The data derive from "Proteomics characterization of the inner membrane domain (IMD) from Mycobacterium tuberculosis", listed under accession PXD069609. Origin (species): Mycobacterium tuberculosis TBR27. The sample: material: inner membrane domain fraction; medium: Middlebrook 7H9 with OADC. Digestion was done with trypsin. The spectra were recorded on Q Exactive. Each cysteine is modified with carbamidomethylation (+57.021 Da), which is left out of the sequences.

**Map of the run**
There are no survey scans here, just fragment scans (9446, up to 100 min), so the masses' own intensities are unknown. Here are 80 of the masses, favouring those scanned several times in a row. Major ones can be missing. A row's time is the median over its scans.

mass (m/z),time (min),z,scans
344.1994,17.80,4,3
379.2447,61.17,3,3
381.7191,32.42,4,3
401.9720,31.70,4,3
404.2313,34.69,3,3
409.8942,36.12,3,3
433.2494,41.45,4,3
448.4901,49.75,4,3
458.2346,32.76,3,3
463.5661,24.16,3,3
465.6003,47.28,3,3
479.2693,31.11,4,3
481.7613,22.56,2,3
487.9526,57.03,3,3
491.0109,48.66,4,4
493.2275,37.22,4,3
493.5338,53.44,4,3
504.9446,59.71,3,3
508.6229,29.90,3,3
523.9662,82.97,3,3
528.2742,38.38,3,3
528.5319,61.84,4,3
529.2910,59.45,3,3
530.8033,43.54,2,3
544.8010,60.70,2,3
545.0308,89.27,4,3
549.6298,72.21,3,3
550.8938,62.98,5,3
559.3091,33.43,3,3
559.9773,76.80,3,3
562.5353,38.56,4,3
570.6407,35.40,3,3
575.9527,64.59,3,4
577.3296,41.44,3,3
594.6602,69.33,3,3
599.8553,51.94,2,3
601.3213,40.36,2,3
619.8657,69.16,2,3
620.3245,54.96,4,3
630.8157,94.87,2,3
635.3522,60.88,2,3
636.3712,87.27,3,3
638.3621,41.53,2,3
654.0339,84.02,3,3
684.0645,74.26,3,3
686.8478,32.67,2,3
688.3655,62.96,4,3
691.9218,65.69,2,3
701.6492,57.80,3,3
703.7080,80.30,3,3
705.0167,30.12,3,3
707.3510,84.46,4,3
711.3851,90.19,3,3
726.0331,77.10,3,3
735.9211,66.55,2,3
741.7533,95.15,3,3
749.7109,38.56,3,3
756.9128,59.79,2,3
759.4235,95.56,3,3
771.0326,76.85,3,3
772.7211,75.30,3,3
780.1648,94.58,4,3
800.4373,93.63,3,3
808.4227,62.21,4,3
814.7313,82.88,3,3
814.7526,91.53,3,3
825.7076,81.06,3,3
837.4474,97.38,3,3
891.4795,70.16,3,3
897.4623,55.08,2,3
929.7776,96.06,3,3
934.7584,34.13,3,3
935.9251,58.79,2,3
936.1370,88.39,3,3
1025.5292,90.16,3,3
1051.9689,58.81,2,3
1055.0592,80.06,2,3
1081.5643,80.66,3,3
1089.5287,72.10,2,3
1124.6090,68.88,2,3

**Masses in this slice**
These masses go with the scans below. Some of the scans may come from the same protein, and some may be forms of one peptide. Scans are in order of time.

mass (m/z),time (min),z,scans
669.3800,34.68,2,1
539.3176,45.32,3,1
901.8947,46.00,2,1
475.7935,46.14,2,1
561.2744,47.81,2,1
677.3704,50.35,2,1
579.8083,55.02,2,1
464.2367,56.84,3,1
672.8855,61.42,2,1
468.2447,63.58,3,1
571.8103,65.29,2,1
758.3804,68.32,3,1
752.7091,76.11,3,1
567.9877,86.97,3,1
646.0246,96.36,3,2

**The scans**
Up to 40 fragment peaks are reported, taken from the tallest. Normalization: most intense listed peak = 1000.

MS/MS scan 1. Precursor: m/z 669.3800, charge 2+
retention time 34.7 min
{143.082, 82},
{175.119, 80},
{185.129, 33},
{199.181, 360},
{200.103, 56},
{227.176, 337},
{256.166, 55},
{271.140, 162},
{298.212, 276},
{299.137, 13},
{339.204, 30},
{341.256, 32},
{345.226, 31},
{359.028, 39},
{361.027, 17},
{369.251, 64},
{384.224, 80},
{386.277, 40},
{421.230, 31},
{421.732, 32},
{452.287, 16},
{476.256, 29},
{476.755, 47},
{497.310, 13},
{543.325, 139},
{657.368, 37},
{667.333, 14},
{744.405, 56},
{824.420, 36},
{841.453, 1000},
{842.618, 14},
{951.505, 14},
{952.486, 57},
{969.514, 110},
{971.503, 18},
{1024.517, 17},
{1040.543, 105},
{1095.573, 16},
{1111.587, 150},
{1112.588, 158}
Peak assignments: 175.119 [y1 +R], 345.226 [y3 +AV], 543.325 [y5 +PT], 657.368 [y6 +N], 744.405 [y7 +S], 841.453 [y8 +P], 421.230 [y8^2], 969.514 [y9 +Q], 1040.543 [y10 +A], 1111.587 [y11 +A], 227.176 [b2 +LI], 298.212 [b3 +A], 369.251 [b4 +A], 497.310 [b5 +Q], 824.420 [y8-17], 951.505 [y9-18], 952.486 [y9-17], 476.256 [y9-18^2], 199.181 [a2], 341.256 [a4], 143.082 [AA internal], 185.129 [IA internal], 200.103 [AQ internal], 256.166 [IAA internal], 271.140 [AAQ internal], 299.137 [PSN internal], 384.224 [IAAQ internal], 421.732 [y8^2 isotope], 1112.588 [y11 isotope]
Peptide matches:
1. LIAAQPSNPTAVR - 99%
From: Uncharacterized HTH-type transcriptional regulator Rv0023 (Rv0023, P9WMI3)

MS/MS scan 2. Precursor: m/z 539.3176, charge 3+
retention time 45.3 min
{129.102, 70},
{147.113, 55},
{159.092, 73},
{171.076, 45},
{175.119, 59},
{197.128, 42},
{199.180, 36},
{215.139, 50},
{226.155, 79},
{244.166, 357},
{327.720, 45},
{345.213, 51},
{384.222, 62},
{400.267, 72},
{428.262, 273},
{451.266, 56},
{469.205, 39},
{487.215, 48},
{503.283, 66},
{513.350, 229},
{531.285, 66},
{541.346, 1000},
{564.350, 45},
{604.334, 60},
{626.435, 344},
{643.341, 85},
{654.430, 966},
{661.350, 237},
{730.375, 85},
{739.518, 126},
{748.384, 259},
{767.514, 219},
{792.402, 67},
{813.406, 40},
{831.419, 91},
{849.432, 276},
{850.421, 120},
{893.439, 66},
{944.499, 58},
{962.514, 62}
Peak assignments: 147.113 [y1 +K], 244.166 [y2 +P], 345.213 [y3 +T], 503.283 [y5 +TG], 604.334 [y6 +T], 661.350 [y7 +G], 748.384 [y8 +S], 849.432 [y9 +T], 962.514 [y10 +L], 428.262 [b4], 541.346 [b5 +I], 654.430 [b6 +I], 327.720 [b6^2], 767.514 [b7 +L], 129.102 [y1-18], 226.155 [y2-18], 384.222 [y4-18], 643.341 [y7-18], 730.375 [y8-18], 831.419 [y9-18], 944.499 [y10-18], 400.267 [a4], 513.350 [a5], 626.435 [a6], 739.518 [a7], 197.128 [LT-18 internal], 215.139 [LT internal], 850.421 [y9 isotope]
Peptide matches:
1. RASIIILTSGTTGTPK - 99%
From: Long-chain-fatty-acid--CoA ligase FadD13 (fadD2, P95227)

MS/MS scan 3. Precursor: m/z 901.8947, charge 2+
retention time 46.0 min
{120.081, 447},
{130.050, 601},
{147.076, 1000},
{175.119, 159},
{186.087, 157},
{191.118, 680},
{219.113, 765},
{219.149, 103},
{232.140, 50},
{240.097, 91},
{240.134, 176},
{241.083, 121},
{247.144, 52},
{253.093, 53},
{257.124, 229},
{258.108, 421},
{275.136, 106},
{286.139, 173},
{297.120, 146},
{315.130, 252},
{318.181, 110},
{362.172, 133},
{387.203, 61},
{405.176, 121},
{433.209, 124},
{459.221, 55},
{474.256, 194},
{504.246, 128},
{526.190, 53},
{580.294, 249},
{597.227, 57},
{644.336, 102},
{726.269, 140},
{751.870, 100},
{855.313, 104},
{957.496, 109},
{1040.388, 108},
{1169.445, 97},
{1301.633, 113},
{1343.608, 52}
Peak assignments: 147.076 [y1 +Q], 275.136 [y2 +Q], 219.113 [b2 +AF], 318.181 [b3 +V], 433.209 [b4 +D], 504.246 [b5 +A], 130.050 [y1-17], 257.124 [y2-18], 258.108 [y2-17], 315.130 [y3-17], 1040.388 [y10-17], 1169.445 [y11-17], 191.118 [a2], 186.087 [GQ internal], 219.149 [FV-28 internal], 247.144 [FV internal], 253.093 [HD internal], 286.139 [VDA internal], 362.172 [FVD internal], 120.081 [F immonium]
Peptide matches:
1. AFVDAIEASHDADEGQQ - 90%
From: Uncharacterized HTH-type transcriptional regulator Rv0023 (Rv0023, P9WMI3)

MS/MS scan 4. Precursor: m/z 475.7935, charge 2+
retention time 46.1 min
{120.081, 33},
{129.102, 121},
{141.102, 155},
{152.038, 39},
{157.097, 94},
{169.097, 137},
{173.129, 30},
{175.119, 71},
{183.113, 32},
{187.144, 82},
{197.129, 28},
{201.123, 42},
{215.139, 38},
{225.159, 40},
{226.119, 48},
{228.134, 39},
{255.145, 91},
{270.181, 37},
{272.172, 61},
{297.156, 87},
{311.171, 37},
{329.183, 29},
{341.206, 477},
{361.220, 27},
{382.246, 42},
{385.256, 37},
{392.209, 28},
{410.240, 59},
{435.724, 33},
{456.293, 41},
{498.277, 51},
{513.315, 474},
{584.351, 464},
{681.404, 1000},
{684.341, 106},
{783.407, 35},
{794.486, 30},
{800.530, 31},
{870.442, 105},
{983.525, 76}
Peak assignments: 175.119 [y1 +R], 272.172 [y2 +P], 385.256 [y3 +L], 456.293 [y4 +A], 513.315 [y5 +G], 584.351 [y6 +A], 681.404 [y7 +P], 341.206 [y7^2], 794.486 [y8 +I], 157.097 [b2 +GV], 270.181 [b3 +I], 255.145 [y2-17], 129.102 [a2], 141.102 [PA-28 internal], 169.097 [PA internal], 226.119 [PAG internal], 297.156 [PAGA internal], 410.240 [PAGAL internal]
Peptide matches:
1. GVIPAGALPR - 99%
From: Uncharacterized HTH-type transcriptional regulator Rv0023 (Rv0023, P9WMI3)

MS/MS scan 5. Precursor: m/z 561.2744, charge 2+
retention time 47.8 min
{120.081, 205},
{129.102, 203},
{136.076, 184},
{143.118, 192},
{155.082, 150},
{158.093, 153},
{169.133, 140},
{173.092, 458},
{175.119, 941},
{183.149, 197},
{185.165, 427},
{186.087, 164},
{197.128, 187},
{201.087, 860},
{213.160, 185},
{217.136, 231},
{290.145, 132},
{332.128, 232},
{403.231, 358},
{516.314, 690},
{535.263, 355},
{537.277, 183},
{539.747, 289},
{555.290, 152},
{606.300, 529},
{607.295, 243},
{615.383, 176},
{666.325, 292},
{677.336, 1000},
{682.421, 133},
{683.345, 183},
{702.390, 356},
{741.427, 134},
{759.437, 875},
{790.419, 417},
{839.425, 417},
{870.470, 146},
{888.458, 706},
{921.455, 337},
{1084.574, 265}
Peak assignments: 175.119 [y1 +R], 535.263 [y4 +SSW], 606.300 [y5 +A], 677.336 [y6 +A], 790.419 [y7 +L], 921.455 [y8 +M], 201.087 [b2 +AE], 332.128 [b3 +M], 158.093 [y1-17], 173.092 [a2], 607.295 [y5 isotope]
Peptide matches:
1. AEMLAASSWR - 99%
From: Uncharacterized HTH-type transcriptional regulator Rv0023 (Rv0023, P9WMI3)

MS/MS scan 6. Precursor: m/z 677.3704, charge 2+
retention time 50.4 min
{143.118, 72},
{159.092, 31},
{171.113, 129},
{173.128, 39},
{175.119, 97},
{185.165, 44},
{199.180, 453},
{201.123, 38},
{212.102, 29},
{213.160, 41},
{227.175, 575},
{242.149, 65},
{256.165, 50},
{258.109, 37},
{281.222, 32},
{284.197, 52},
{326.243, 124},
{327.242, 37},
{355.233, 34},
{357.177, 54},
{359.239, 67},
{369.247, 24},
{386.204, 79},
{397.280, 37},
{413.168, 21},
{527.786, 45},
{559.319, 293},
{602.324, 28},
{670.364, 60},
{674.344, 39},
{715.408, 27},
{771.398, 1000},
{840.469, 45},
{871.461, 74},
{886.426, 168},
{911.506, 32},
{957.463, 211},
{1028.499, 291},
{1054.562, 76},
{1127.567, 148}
Peak assignments: 175.119 [y1 +R], 359.239 [y3 +LA], 559.319 [y5 +AE], 674.344 [y6 +D], 771.398 [y7 +P], 386.204 [y7^2], 886.426 [y8 +D], 957.463 [y9 +A], 1028.499 [y10 +A], 1127.567 [y11 +V], 227.175 [b2 +LL], 326.243 [b3 +V], 397.280 [b4 +A], 199.180 [a2], 143.118 [VA-28 internal], 171.113 [VA internal], 185.165 [LV-28 internal], 213.160 [LV internal], 242.149 [VAA internal], 258.109 [AAD internal], 284.197 [LVA internal], 355.233 [LVAA internal], 357.177 [VAAD internal], 413.168 [PDAE internal], 327.242 [b3 isotope]
Peptide matches:
1. LLVAADPDAELAR - 99%
From: Uncharacterized HTH-type transcriptional regulator Rv0023 (Rv0023, P9WMI3)

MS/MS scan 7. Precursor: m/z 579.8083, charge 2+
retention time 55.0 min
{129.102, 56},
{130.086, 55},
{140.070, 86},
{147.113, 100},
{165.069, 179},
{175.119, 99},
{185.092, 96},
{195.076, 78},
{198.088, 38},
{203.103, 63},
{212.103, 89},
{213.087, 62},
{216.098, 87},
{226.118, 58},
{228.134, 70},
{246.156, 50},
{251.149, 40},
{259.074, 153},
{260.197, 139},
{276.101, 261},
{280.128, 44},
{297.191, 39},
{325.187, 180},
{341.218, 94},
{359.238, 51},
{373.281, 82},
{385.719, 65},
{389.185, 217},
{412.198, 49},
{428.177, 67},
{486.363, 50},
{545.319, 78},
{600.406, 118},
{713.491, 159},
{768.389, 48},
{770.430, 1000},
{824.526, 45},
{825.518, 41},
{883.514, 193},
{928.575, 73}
Peak assignments: 175.119 [y1 +R], 246.156 [y2 +A], 359.238 [y3 +L], 545.319 [y4 +W], 770.430 [y6 +PQ], 385.719 [y6^2], 883.514 [y7 +L], 276.101 [b2 +M(+15.99)Q], 389.185 [b3 +L], 212.103 [b2-64], 259.074 [b2-17], 325.187 [b3-64], 226.118 [PQ internal], 412.198 [PQW internal]
Peptide matches:
1. M(+15.99)QLPQWLAR - 99%
From: Deazaflavin-dependent nitroreductase (A4S10_00555, A0A045IX73)
Probably mixed in: ETSQLNLILK (2+), giving 147.113 [y1], 260.197 [y2], 373.281 [y3], 486.363 [y4], 600.406 [y5], 713.491 [y6], 928.575 [y8]

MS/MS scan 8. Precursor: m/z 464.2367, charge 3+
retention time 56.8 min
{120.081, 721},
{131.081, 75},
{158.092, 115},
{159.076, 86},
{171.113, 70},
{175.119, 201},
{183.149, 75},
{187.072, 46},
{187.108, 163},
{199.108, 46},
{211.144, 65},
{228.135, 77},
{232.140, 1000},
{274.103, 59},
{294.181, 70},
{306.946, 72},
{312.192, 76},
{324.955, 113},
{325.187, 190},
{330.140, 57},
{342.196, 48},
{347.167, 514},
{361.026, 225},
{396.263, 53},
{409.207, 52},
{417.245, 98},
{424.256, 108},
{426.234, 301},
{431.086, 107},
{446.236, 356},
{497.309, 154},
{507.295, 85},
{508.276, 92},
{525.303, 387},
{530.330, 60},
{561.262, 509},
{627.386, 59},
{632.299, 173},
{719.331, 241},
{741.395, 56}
Peak assignments: 175.119 [y1 +R], 232.140 [y2 +G], 347.167 [y3 +D], 446.236 [y4 +V], 561.262 [y5 +D], 632.299 [y6 +A], 719.331 [y7 +S], 199.108 [b2 +TP], 312.192 [b3 +L], 426.234 [b4 +N], 525.303 [b5 +V], 158.092 [y1-17], 330.140 [y3-17], 294.181 [b3-18], 409.207 [b4-17], 507.295 [b5-18], 508.276 [b5-17], 741.395 [b7-18], 171.113 [a2], 497.309 [a5], 131.081 [SA-28 internal], 159.076 [SA internal], 183.149 [PL-28 internal], 187.072 [AD internal], 211.144 [PL internal], 228.135 [LN internal], 274.103 [SAD internal], 325.187 [PLN internal], 424.256 [PLNV internal], 120.081 [F immonium]
Peptide matches:
1. TPLNVFSADVDGR - 99%
From: Deazaflavin-dependent nitroreductase (A4S10_00555, A0A045IX73)

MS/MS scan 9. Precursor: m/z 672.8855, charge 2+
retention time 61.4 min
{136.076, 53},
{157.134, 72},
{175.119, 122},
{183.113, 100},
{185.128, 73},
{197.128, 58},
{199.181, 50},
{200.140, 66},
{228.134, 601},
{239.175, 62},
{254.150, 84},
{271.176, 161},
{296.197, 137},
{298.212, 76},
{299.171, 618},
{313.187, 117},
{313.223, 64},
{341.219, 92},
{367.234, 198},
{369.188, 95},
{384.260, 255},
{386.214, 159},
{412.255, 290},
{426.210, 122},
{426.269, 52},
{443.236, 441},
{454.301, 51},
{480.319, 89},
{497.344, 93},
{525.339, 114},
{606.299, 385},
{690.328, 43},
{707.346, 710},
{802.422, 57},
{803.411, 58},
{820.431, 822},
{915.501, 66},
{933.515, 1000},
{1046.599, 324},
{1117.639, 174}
Peak assignments: 175.119 [y1 +R], 386.214 [y3 +PN], 443.236 [y4 +G], 606.299 [y5 +Y], 707.346 [y6 +T], 820.431 [y7 +L], 933.515 [y8 +L], 1046.599 [y9 +I], 1117.639 [y10 +A], 228.134 [b3 +AGV], 299.171 [b4 +A], 412.255 [b5 +I], 525.339 [b6 +L], 369.188 [y3-17], 426.210 [y4-17], 802.422 [y7-18], 803.411 [y7-17], 915.501 [y8-18], 200.140 [a3], 271.176 [a4], 384.260 [a5], 497.344 [a6], 157.134 [AI-28 internal], 185.128 [AI internal], 298.212 [AIL internal], 341.219 [GVAI internal], 136.076 [Y immonium]
Peptide matches:
1. AGVAILLTYGPNR - 99%
From: Deazaflavin-dependent nitroreductase (A4S10_00555, A0A045IX73)

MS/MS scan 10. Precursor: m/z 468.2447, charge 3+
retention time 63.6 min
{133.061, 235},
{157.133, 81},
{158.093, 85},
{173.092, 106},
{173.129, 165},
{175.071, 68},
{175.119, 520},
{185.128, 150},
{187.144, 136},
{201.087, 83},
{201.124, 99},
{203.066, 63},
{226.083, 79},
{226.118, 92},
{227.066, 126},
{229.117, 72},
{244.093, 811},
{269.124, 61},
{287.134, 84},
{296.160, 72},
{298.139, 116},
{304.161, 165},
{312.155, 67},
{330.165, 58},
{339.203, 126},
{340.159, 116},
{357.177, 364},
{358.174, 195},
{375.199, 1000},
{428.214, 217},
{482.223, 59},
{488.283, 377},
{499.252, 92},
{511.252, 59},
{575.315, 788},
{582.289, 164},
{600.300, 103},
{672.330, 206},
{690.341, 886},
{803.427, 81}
Peak assignments: 175.119 [y1 +R], 304.161 [y2 +E], 375.199 [y3 +A], 488.283 [y4 +L], 575.315 [y5 +S], 690.341 [y6 +D], 803.427 [y7 +I], 244.093 [b2 +DQ], 357.177 [b3 +L], 428.214 [b4 +A], 499.252 [b5 +A], 600.300 [b6 +T], 158.093 [y1-17], 287.134 [y2-17], 358.174 [y3-17], 672.330 [y6-18], 226.083 [b2-18], 227.066 [b2-17], 482.223 [b5-17], 582.289 [b6-18], 157.133 [LA-28 internal], 173.092 [AT internal], 173.129 [SL-28 internal], 175.071 [DS-28 internal], 185.128 [LA internal], 201.087 [AE internal], 201.124 [SL internal], 203.066 [DS internal], 229.117 [ID internal], 312.155 [TID-18 internal], 330.165 [TID internal]
Peptide matches:
1. DQLAATIDSLAER - 99%
From: DUF3618 domain-containing protein (A4S10_02643, A0A045K0L1)

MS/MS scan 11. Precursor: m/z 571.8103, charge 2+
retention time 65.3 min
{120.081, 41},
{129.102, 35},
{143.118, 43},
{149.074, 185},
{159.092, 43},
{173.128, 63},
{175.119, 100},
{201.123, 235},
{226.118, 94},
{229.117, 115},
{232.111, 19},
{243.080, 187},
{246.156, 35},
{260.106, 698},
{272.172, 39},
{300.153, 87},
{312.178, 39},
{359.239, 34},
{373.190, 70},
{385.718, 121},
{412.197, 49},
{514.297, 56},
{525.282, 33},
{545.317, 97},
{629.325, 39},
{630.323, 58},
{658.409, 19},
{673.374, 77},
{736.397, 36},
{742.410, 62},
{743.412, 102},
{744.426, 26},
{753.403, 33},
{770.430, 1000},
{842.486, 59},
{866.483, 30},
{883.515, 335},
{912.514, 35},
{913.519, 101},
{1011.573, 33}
Compared with scan 7, the neutral mass is about 16.00 Da lighter. Recurring here: that scan's y1, y2, y3, y4, y6, y6^2 and y7. Shifted by that mass: that scan's b2 to 260.106, b3 to 373.190.
Peak assignments: 175.119 [y1 +R], 246.156 [y2 +A], 359.239 [y3 +L], 545.317 [y4 +W], 673.374 [y5 +Q], 770.430 [y6 +P], 385.718 [y6^2], 883.515 [y7 +L], 1011.573 [y8 +Q], 260.106 [b2 +MQ], 373.190 [b3 +L], 753.403 [y6-17], 866.483 [y7-17], 243.080 [b2-17], 232.111 [a2], 226.118 [PQ internal], 412.197 [PQW internal], 525.282 [LPQW internal], 159.092 [W immonium]
Peptide matches:
1. MQLPQWLAR - 99%
From: Deazaflavin-dependent nitroreductase (A4S10_00555, A0A045IX73)

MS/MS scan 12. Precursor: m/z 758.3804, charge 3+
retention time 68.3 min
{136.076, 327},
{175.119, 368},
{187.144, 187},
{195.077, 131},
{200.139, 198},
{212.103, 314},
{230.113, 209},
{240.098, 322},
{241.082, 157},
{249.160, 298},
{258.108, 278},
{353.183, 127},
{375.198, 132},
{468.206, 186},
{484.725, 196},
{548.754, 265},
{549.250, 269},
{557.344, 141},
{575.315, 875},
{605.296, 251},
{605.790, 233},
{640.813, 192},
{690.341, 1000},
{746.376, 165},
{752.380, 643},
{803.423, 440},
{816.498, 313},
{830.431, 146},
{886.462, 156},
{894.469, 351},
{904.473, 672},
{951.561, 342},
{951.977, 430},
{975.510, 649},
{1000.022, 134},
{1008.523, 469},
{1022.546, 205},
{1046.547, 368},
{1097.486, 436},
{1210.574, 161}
Relative to scan 10, this peptide measures about 870.41 Da heavier. Shared peaks include scan 10's y1, y3, y5, y6 and y7.
Peak assignments: 175.119 [y1 +R], 375.198 [y3 +AE], 575.315 [y5 +SL], 690.341 [y6 +D], 803.423 [y7 +I], 904.473 [y8 +T], 975.510 [y9 +A], 1046.547 [y10 +A], 830.431 [y15^2], 894.469 [y16^2 +Q], 951.977 [y17^2 +D], 1008.523 [y18^2 +I], 258.108 [b2 +QE], 886.462 [y8-18], 240.098 [b2-18], 241.082 [b2-17], 353.183 [b3-18], 468.206 [b4-18], 484.725 [b8-18^2], 1097.486 [b9-17], 548.754 [b9-18^2], 549.250 [b9-17^2], 1210.574 [b10-17], 605.296 [b10-18^2], 605.790 [b10-17^2], 640.813 [b11-18^2], 230.113 [a2], 752.380 [prec-18^3]
Peptide matches:
1. QEIDQTRDQLAATIDSLAER - 99%
From: DUF3618 domain-containing protein (A4S10_02643, A0A045K0L1)

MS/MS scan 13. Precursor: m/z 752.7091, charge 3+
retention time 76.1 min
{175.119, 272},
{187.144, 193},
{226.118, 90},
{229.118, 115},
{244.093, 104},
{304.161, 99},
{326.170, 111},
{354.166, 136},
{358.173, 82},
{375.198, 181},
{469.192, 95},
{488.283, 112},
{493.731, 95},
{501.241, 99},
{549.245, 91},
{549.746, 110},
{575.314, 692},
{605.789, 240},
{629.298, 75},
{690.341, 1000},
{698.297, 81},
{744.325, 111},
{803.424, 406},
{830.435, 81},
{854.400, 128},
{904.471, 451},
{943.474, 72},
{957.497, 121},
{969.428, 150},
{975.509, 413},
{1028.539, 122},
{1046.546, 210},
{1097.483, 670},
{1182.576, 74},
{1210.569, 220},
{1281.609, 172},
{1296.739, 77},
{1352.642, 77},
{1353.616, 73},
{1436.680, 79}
Compared with scan 12, the neutral mass is about 17.01 Da lighter. Recurring here: that scan's y3, y5, y6, y7, y8, y9, y10 and y15^2.
Peak assignments: 175.119 [y1 +R], 304.161 [y2 +E], 375.198 [y3 +A], 488.283 [y4 +L], 575.314 [y5 +S], 690.341 [y6 +D], 803.424 [y7 +I], 904.471 [y8 +T], 975.509 [y9 +A], 1046.546 [y10 +A], 830.435 [y15^2], 354.166 [b3 +(-17.03)-QEI], 469.192 [b4 +D], 698.297 [b6 +QT], 854.400 [b7 +R], 969.428 [b8 +D], 1097.483 [b9 +Q], 549.245 [b9^2], 1210.569 [b10 +L], 605.789 [b10^2], 1281.609 [b11 +A], 1352.642 [b12 +A], 358.173 [y3-17], 957.497 [y9-18], 1028.539 [y10-18], 326.170 [a3], 1182.576 [a10], 229.118 [ID internal], 244.093 [DQ internal], 501.241 [DQTR internal], 549.746 [b9^2 isotope]
Peptide matches:
1. (-17.03)-QEIDQTRDQLAATIDSLAER - 99%
From: DUF3618 domain-containing protein (A4S10_02643, A0A045K0L1)

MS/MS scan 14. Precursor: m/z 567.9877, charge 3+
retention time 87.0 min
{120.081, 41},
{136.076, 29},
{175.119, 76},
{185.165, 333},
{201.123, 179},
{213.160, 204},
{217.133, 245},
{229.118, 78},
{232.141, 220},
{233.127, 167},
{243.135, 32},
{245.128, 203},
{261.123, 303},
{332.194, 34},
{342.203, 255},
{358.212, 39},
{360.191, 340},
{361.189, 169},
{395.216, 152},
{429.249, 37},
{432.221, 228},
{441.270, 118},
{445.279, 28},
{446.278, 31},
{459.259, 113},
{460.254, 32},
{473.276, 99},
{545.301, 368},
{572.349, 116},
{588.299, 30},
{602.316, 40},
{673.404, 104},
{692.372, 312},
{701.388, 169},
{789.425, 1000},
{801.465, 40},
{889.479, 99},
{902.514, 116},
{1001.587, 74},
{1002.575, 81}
Peak assignments: 175.119 [y1 +R], 232.141 [y2 +G], 432.221 [y4 +AE], 545.301 [y5 +L], 692.372 [y6 +F], 789.425 [y7 +P], 395.216 [y7^2], 902.514 [y8 +L], 1001.587 [y9 +V], 213.160 [b2 +VI], 342.203 [b3 +E], 441.270 [b4 +V], 701.388 [b6 +PY], 185.165 [a2], 201.123 [EV-28 internal], 217.133 [PF-28 internal], 229.118 [EV internal], 233.127 [PY-28 internal], 243.135 [IE internal], 245.128 [PF internal], 261.123 [PY internal], 332.194 [FLA internal], 358.212 [LPF internal], 360.191 [VPY internal], 429.249 [PFLA internal], 459.259 [VPYV internal], 473.276 [PYVL internal], 120.081 [F immonium], 136.076 [Y immonium], 361.189 [VPY internal isotope], 460.254 [VPYV internal isotope], 1002.575 [y9 isotope]
Peptide matches:
1. VIEVPYVLPFLAEGR - 99%
From: Cytochrome D ubiquinol oxidase subunit I (cydA, A0A654ZUJ6)

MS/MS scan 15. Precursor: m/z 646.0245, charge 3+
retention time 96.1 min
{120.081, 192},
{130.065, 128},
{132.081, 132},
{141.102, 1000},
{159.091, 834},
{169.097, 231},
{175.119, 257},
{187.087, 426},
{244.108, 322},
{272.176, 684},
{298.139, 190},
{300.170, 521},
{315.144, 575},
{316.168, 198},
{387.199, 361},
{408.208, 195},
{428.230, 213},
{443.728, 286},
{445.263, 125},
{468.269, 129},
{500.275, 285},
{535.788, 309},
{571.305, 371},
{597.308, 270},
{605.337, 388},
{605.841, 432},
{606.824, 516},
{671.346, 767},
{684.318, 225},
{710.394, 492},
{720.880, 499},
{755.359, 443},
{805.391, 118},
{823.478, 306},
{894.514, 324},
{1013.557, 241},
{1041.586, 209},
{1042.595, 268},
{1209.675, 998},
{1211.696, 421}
Peak assignments: 175.119 [y1 +R], 468.269 [y4 +HVG], 597.308 [y5 +E], 710.394 [y6 +L], 823.478 [y7 +I], 894.514 [y8 +A], 1041.586 [y9 +F], 1209.675 [y11 +PA], 605.337 [y11^2], 300.170 [b2 +LW], 428.230 [b4 +AG], 272.176 [a2], 315.144 [WAG internal], 316.168 [PAF internal], 387.199 [PAFA internal], 120.081 [F immonium], 159.091 [W immonium], 605.841 [y11^2 isotope], 1042.595 [y9 isotope]
Peptide matches:
1. LWAGWLPAFAILEHVGR - 99%
From: Deazaflavin-dependent nitroreductase (A4S10_00555, A0A045IX73)

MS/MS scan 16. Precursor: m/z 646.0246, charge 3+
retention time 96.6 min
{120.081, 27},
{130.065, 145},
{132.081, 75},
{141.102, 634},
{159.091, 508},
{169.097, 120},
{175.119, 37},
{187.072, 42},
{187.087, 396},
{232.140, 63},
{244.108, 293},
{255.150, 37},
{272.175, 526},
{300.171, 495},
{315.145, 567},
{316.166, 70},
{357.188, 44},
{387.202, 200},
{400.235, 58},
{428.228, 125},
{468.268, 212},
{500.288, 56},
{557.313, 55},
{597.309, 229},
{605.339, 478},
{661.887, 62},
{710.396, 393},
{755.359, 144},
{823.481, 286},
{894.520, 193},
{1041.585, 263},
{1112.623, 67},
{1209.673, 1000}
The same precursor as scan 15. Shared peaks include that scan's y4, y5, y6, y7, y8, y9, y11 and y11^2.
Peak assignments: 175.119 [y1 +R], 232.140 [y2 +G], 468.268 [y4 +HV], 597.309 [y5 +E], 710.396 [y6 +L], 823.481 [y7 +I], 894.520 [y8 +A], 1041.585 [y9 +F], 1112.623 [y10 +A], 1209.673 [y11 +P], 605.339 [y11^2], 661.887 [y12^2 +L], 300.171 [b2 +LW], 428.228 [b4 +AG], 272.175 [a2], 400.235 [a4], 141.102 [PA-28 internal], 169.097 [PA internal], 244.108 [GW internal], 315.145 [WAG internal], 316.166 [PAF internal], 357.188 [GWL internal], 387.202 [PAFA internal], 500.288 [PAFAI internal], 120.081 [F immonium], 159.091 [W immonium]
Peptide matches:
1. LWAGWLPAFAILEHVGR - 99%
From: Deazaflavin-dependent nitroreductase (A4S10_00555, A0A045IX73)

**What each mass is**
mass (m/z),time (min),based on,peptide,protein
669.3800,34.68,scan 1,LIAAQPSNPTAVR,Rv0023
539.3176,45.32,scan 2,RASIIILTSGTTGTPK,fadD2
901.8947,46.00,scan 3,AFVDAIEASHDADEGQQ,Rv0023
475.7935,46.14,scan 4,GVIPAGALPR,Rv0023
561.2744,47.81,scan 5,AEMLAASSWR,Rv0023
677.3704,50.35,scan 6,LLVAADPDAELAR,Rv0023
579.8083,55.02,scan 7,M(+15.99)QLPQWLAR,Deazaflavin-dependent nitroreductase (A0A045IX73)
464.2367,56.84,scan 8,TPLNVFSADVDGR,Deazaflavin-dependent nitroreductase (A0A045IX73)
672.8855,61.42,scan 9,AGVAILLTYGPNR,Deazaflavin-dependent nitroreductase (A0A045IX73)
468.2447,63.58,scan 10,DQLAATIDSLAER,DUF3618 domain-containing protein (A0A045K0L1)
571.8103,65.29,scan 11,MQLPQWLAR,Deazaflavin-dependent nitroreductase (A0A045IX73)
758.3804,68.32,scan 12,QEIDQTRDQLAATIDSLAER,DUF3618 domain-containing protein (A0A045K0L1)
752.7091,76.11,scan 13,(-17.03)-QEIDQTRDQLAATIDSLAER,DUF3618 domain-containing protein (A0A045K0L1)
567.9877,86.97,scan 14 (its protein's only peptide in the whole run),VIEVPYVLPFLAEGR,cydA (rests on one peptide)
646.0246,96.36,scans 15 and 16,LWAGWLPAFAILEHVGR,Deazaflavin-dependent nitroreductase (A0A045IX73)

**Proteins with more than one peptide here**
- Scans 1, 3, 4, 5 and 6: 5 peptides of Uncharacterized HTH-type transcriptional regulator Rv0023 (Rv0023, P9WMI3). These scans cover residues 67-92, 148-157, 228-237 and 240-256 of its 256 residues.
- Scans 7, 8, 9, 11, 15 and 16: 4 peptides of Deazaflavin-dependent nitroreductase (A4S10_00555, A0A045IX73). These scans cover residues 1-9, 21-37 and 45-70 of its 131 residues.
- Scans 10, 12 and 13: 2 peptides of DUF3618 domain-containing protein (A4S10_02643, A0A045K0L1). These scans cover residues 11-30 of its 75 residues.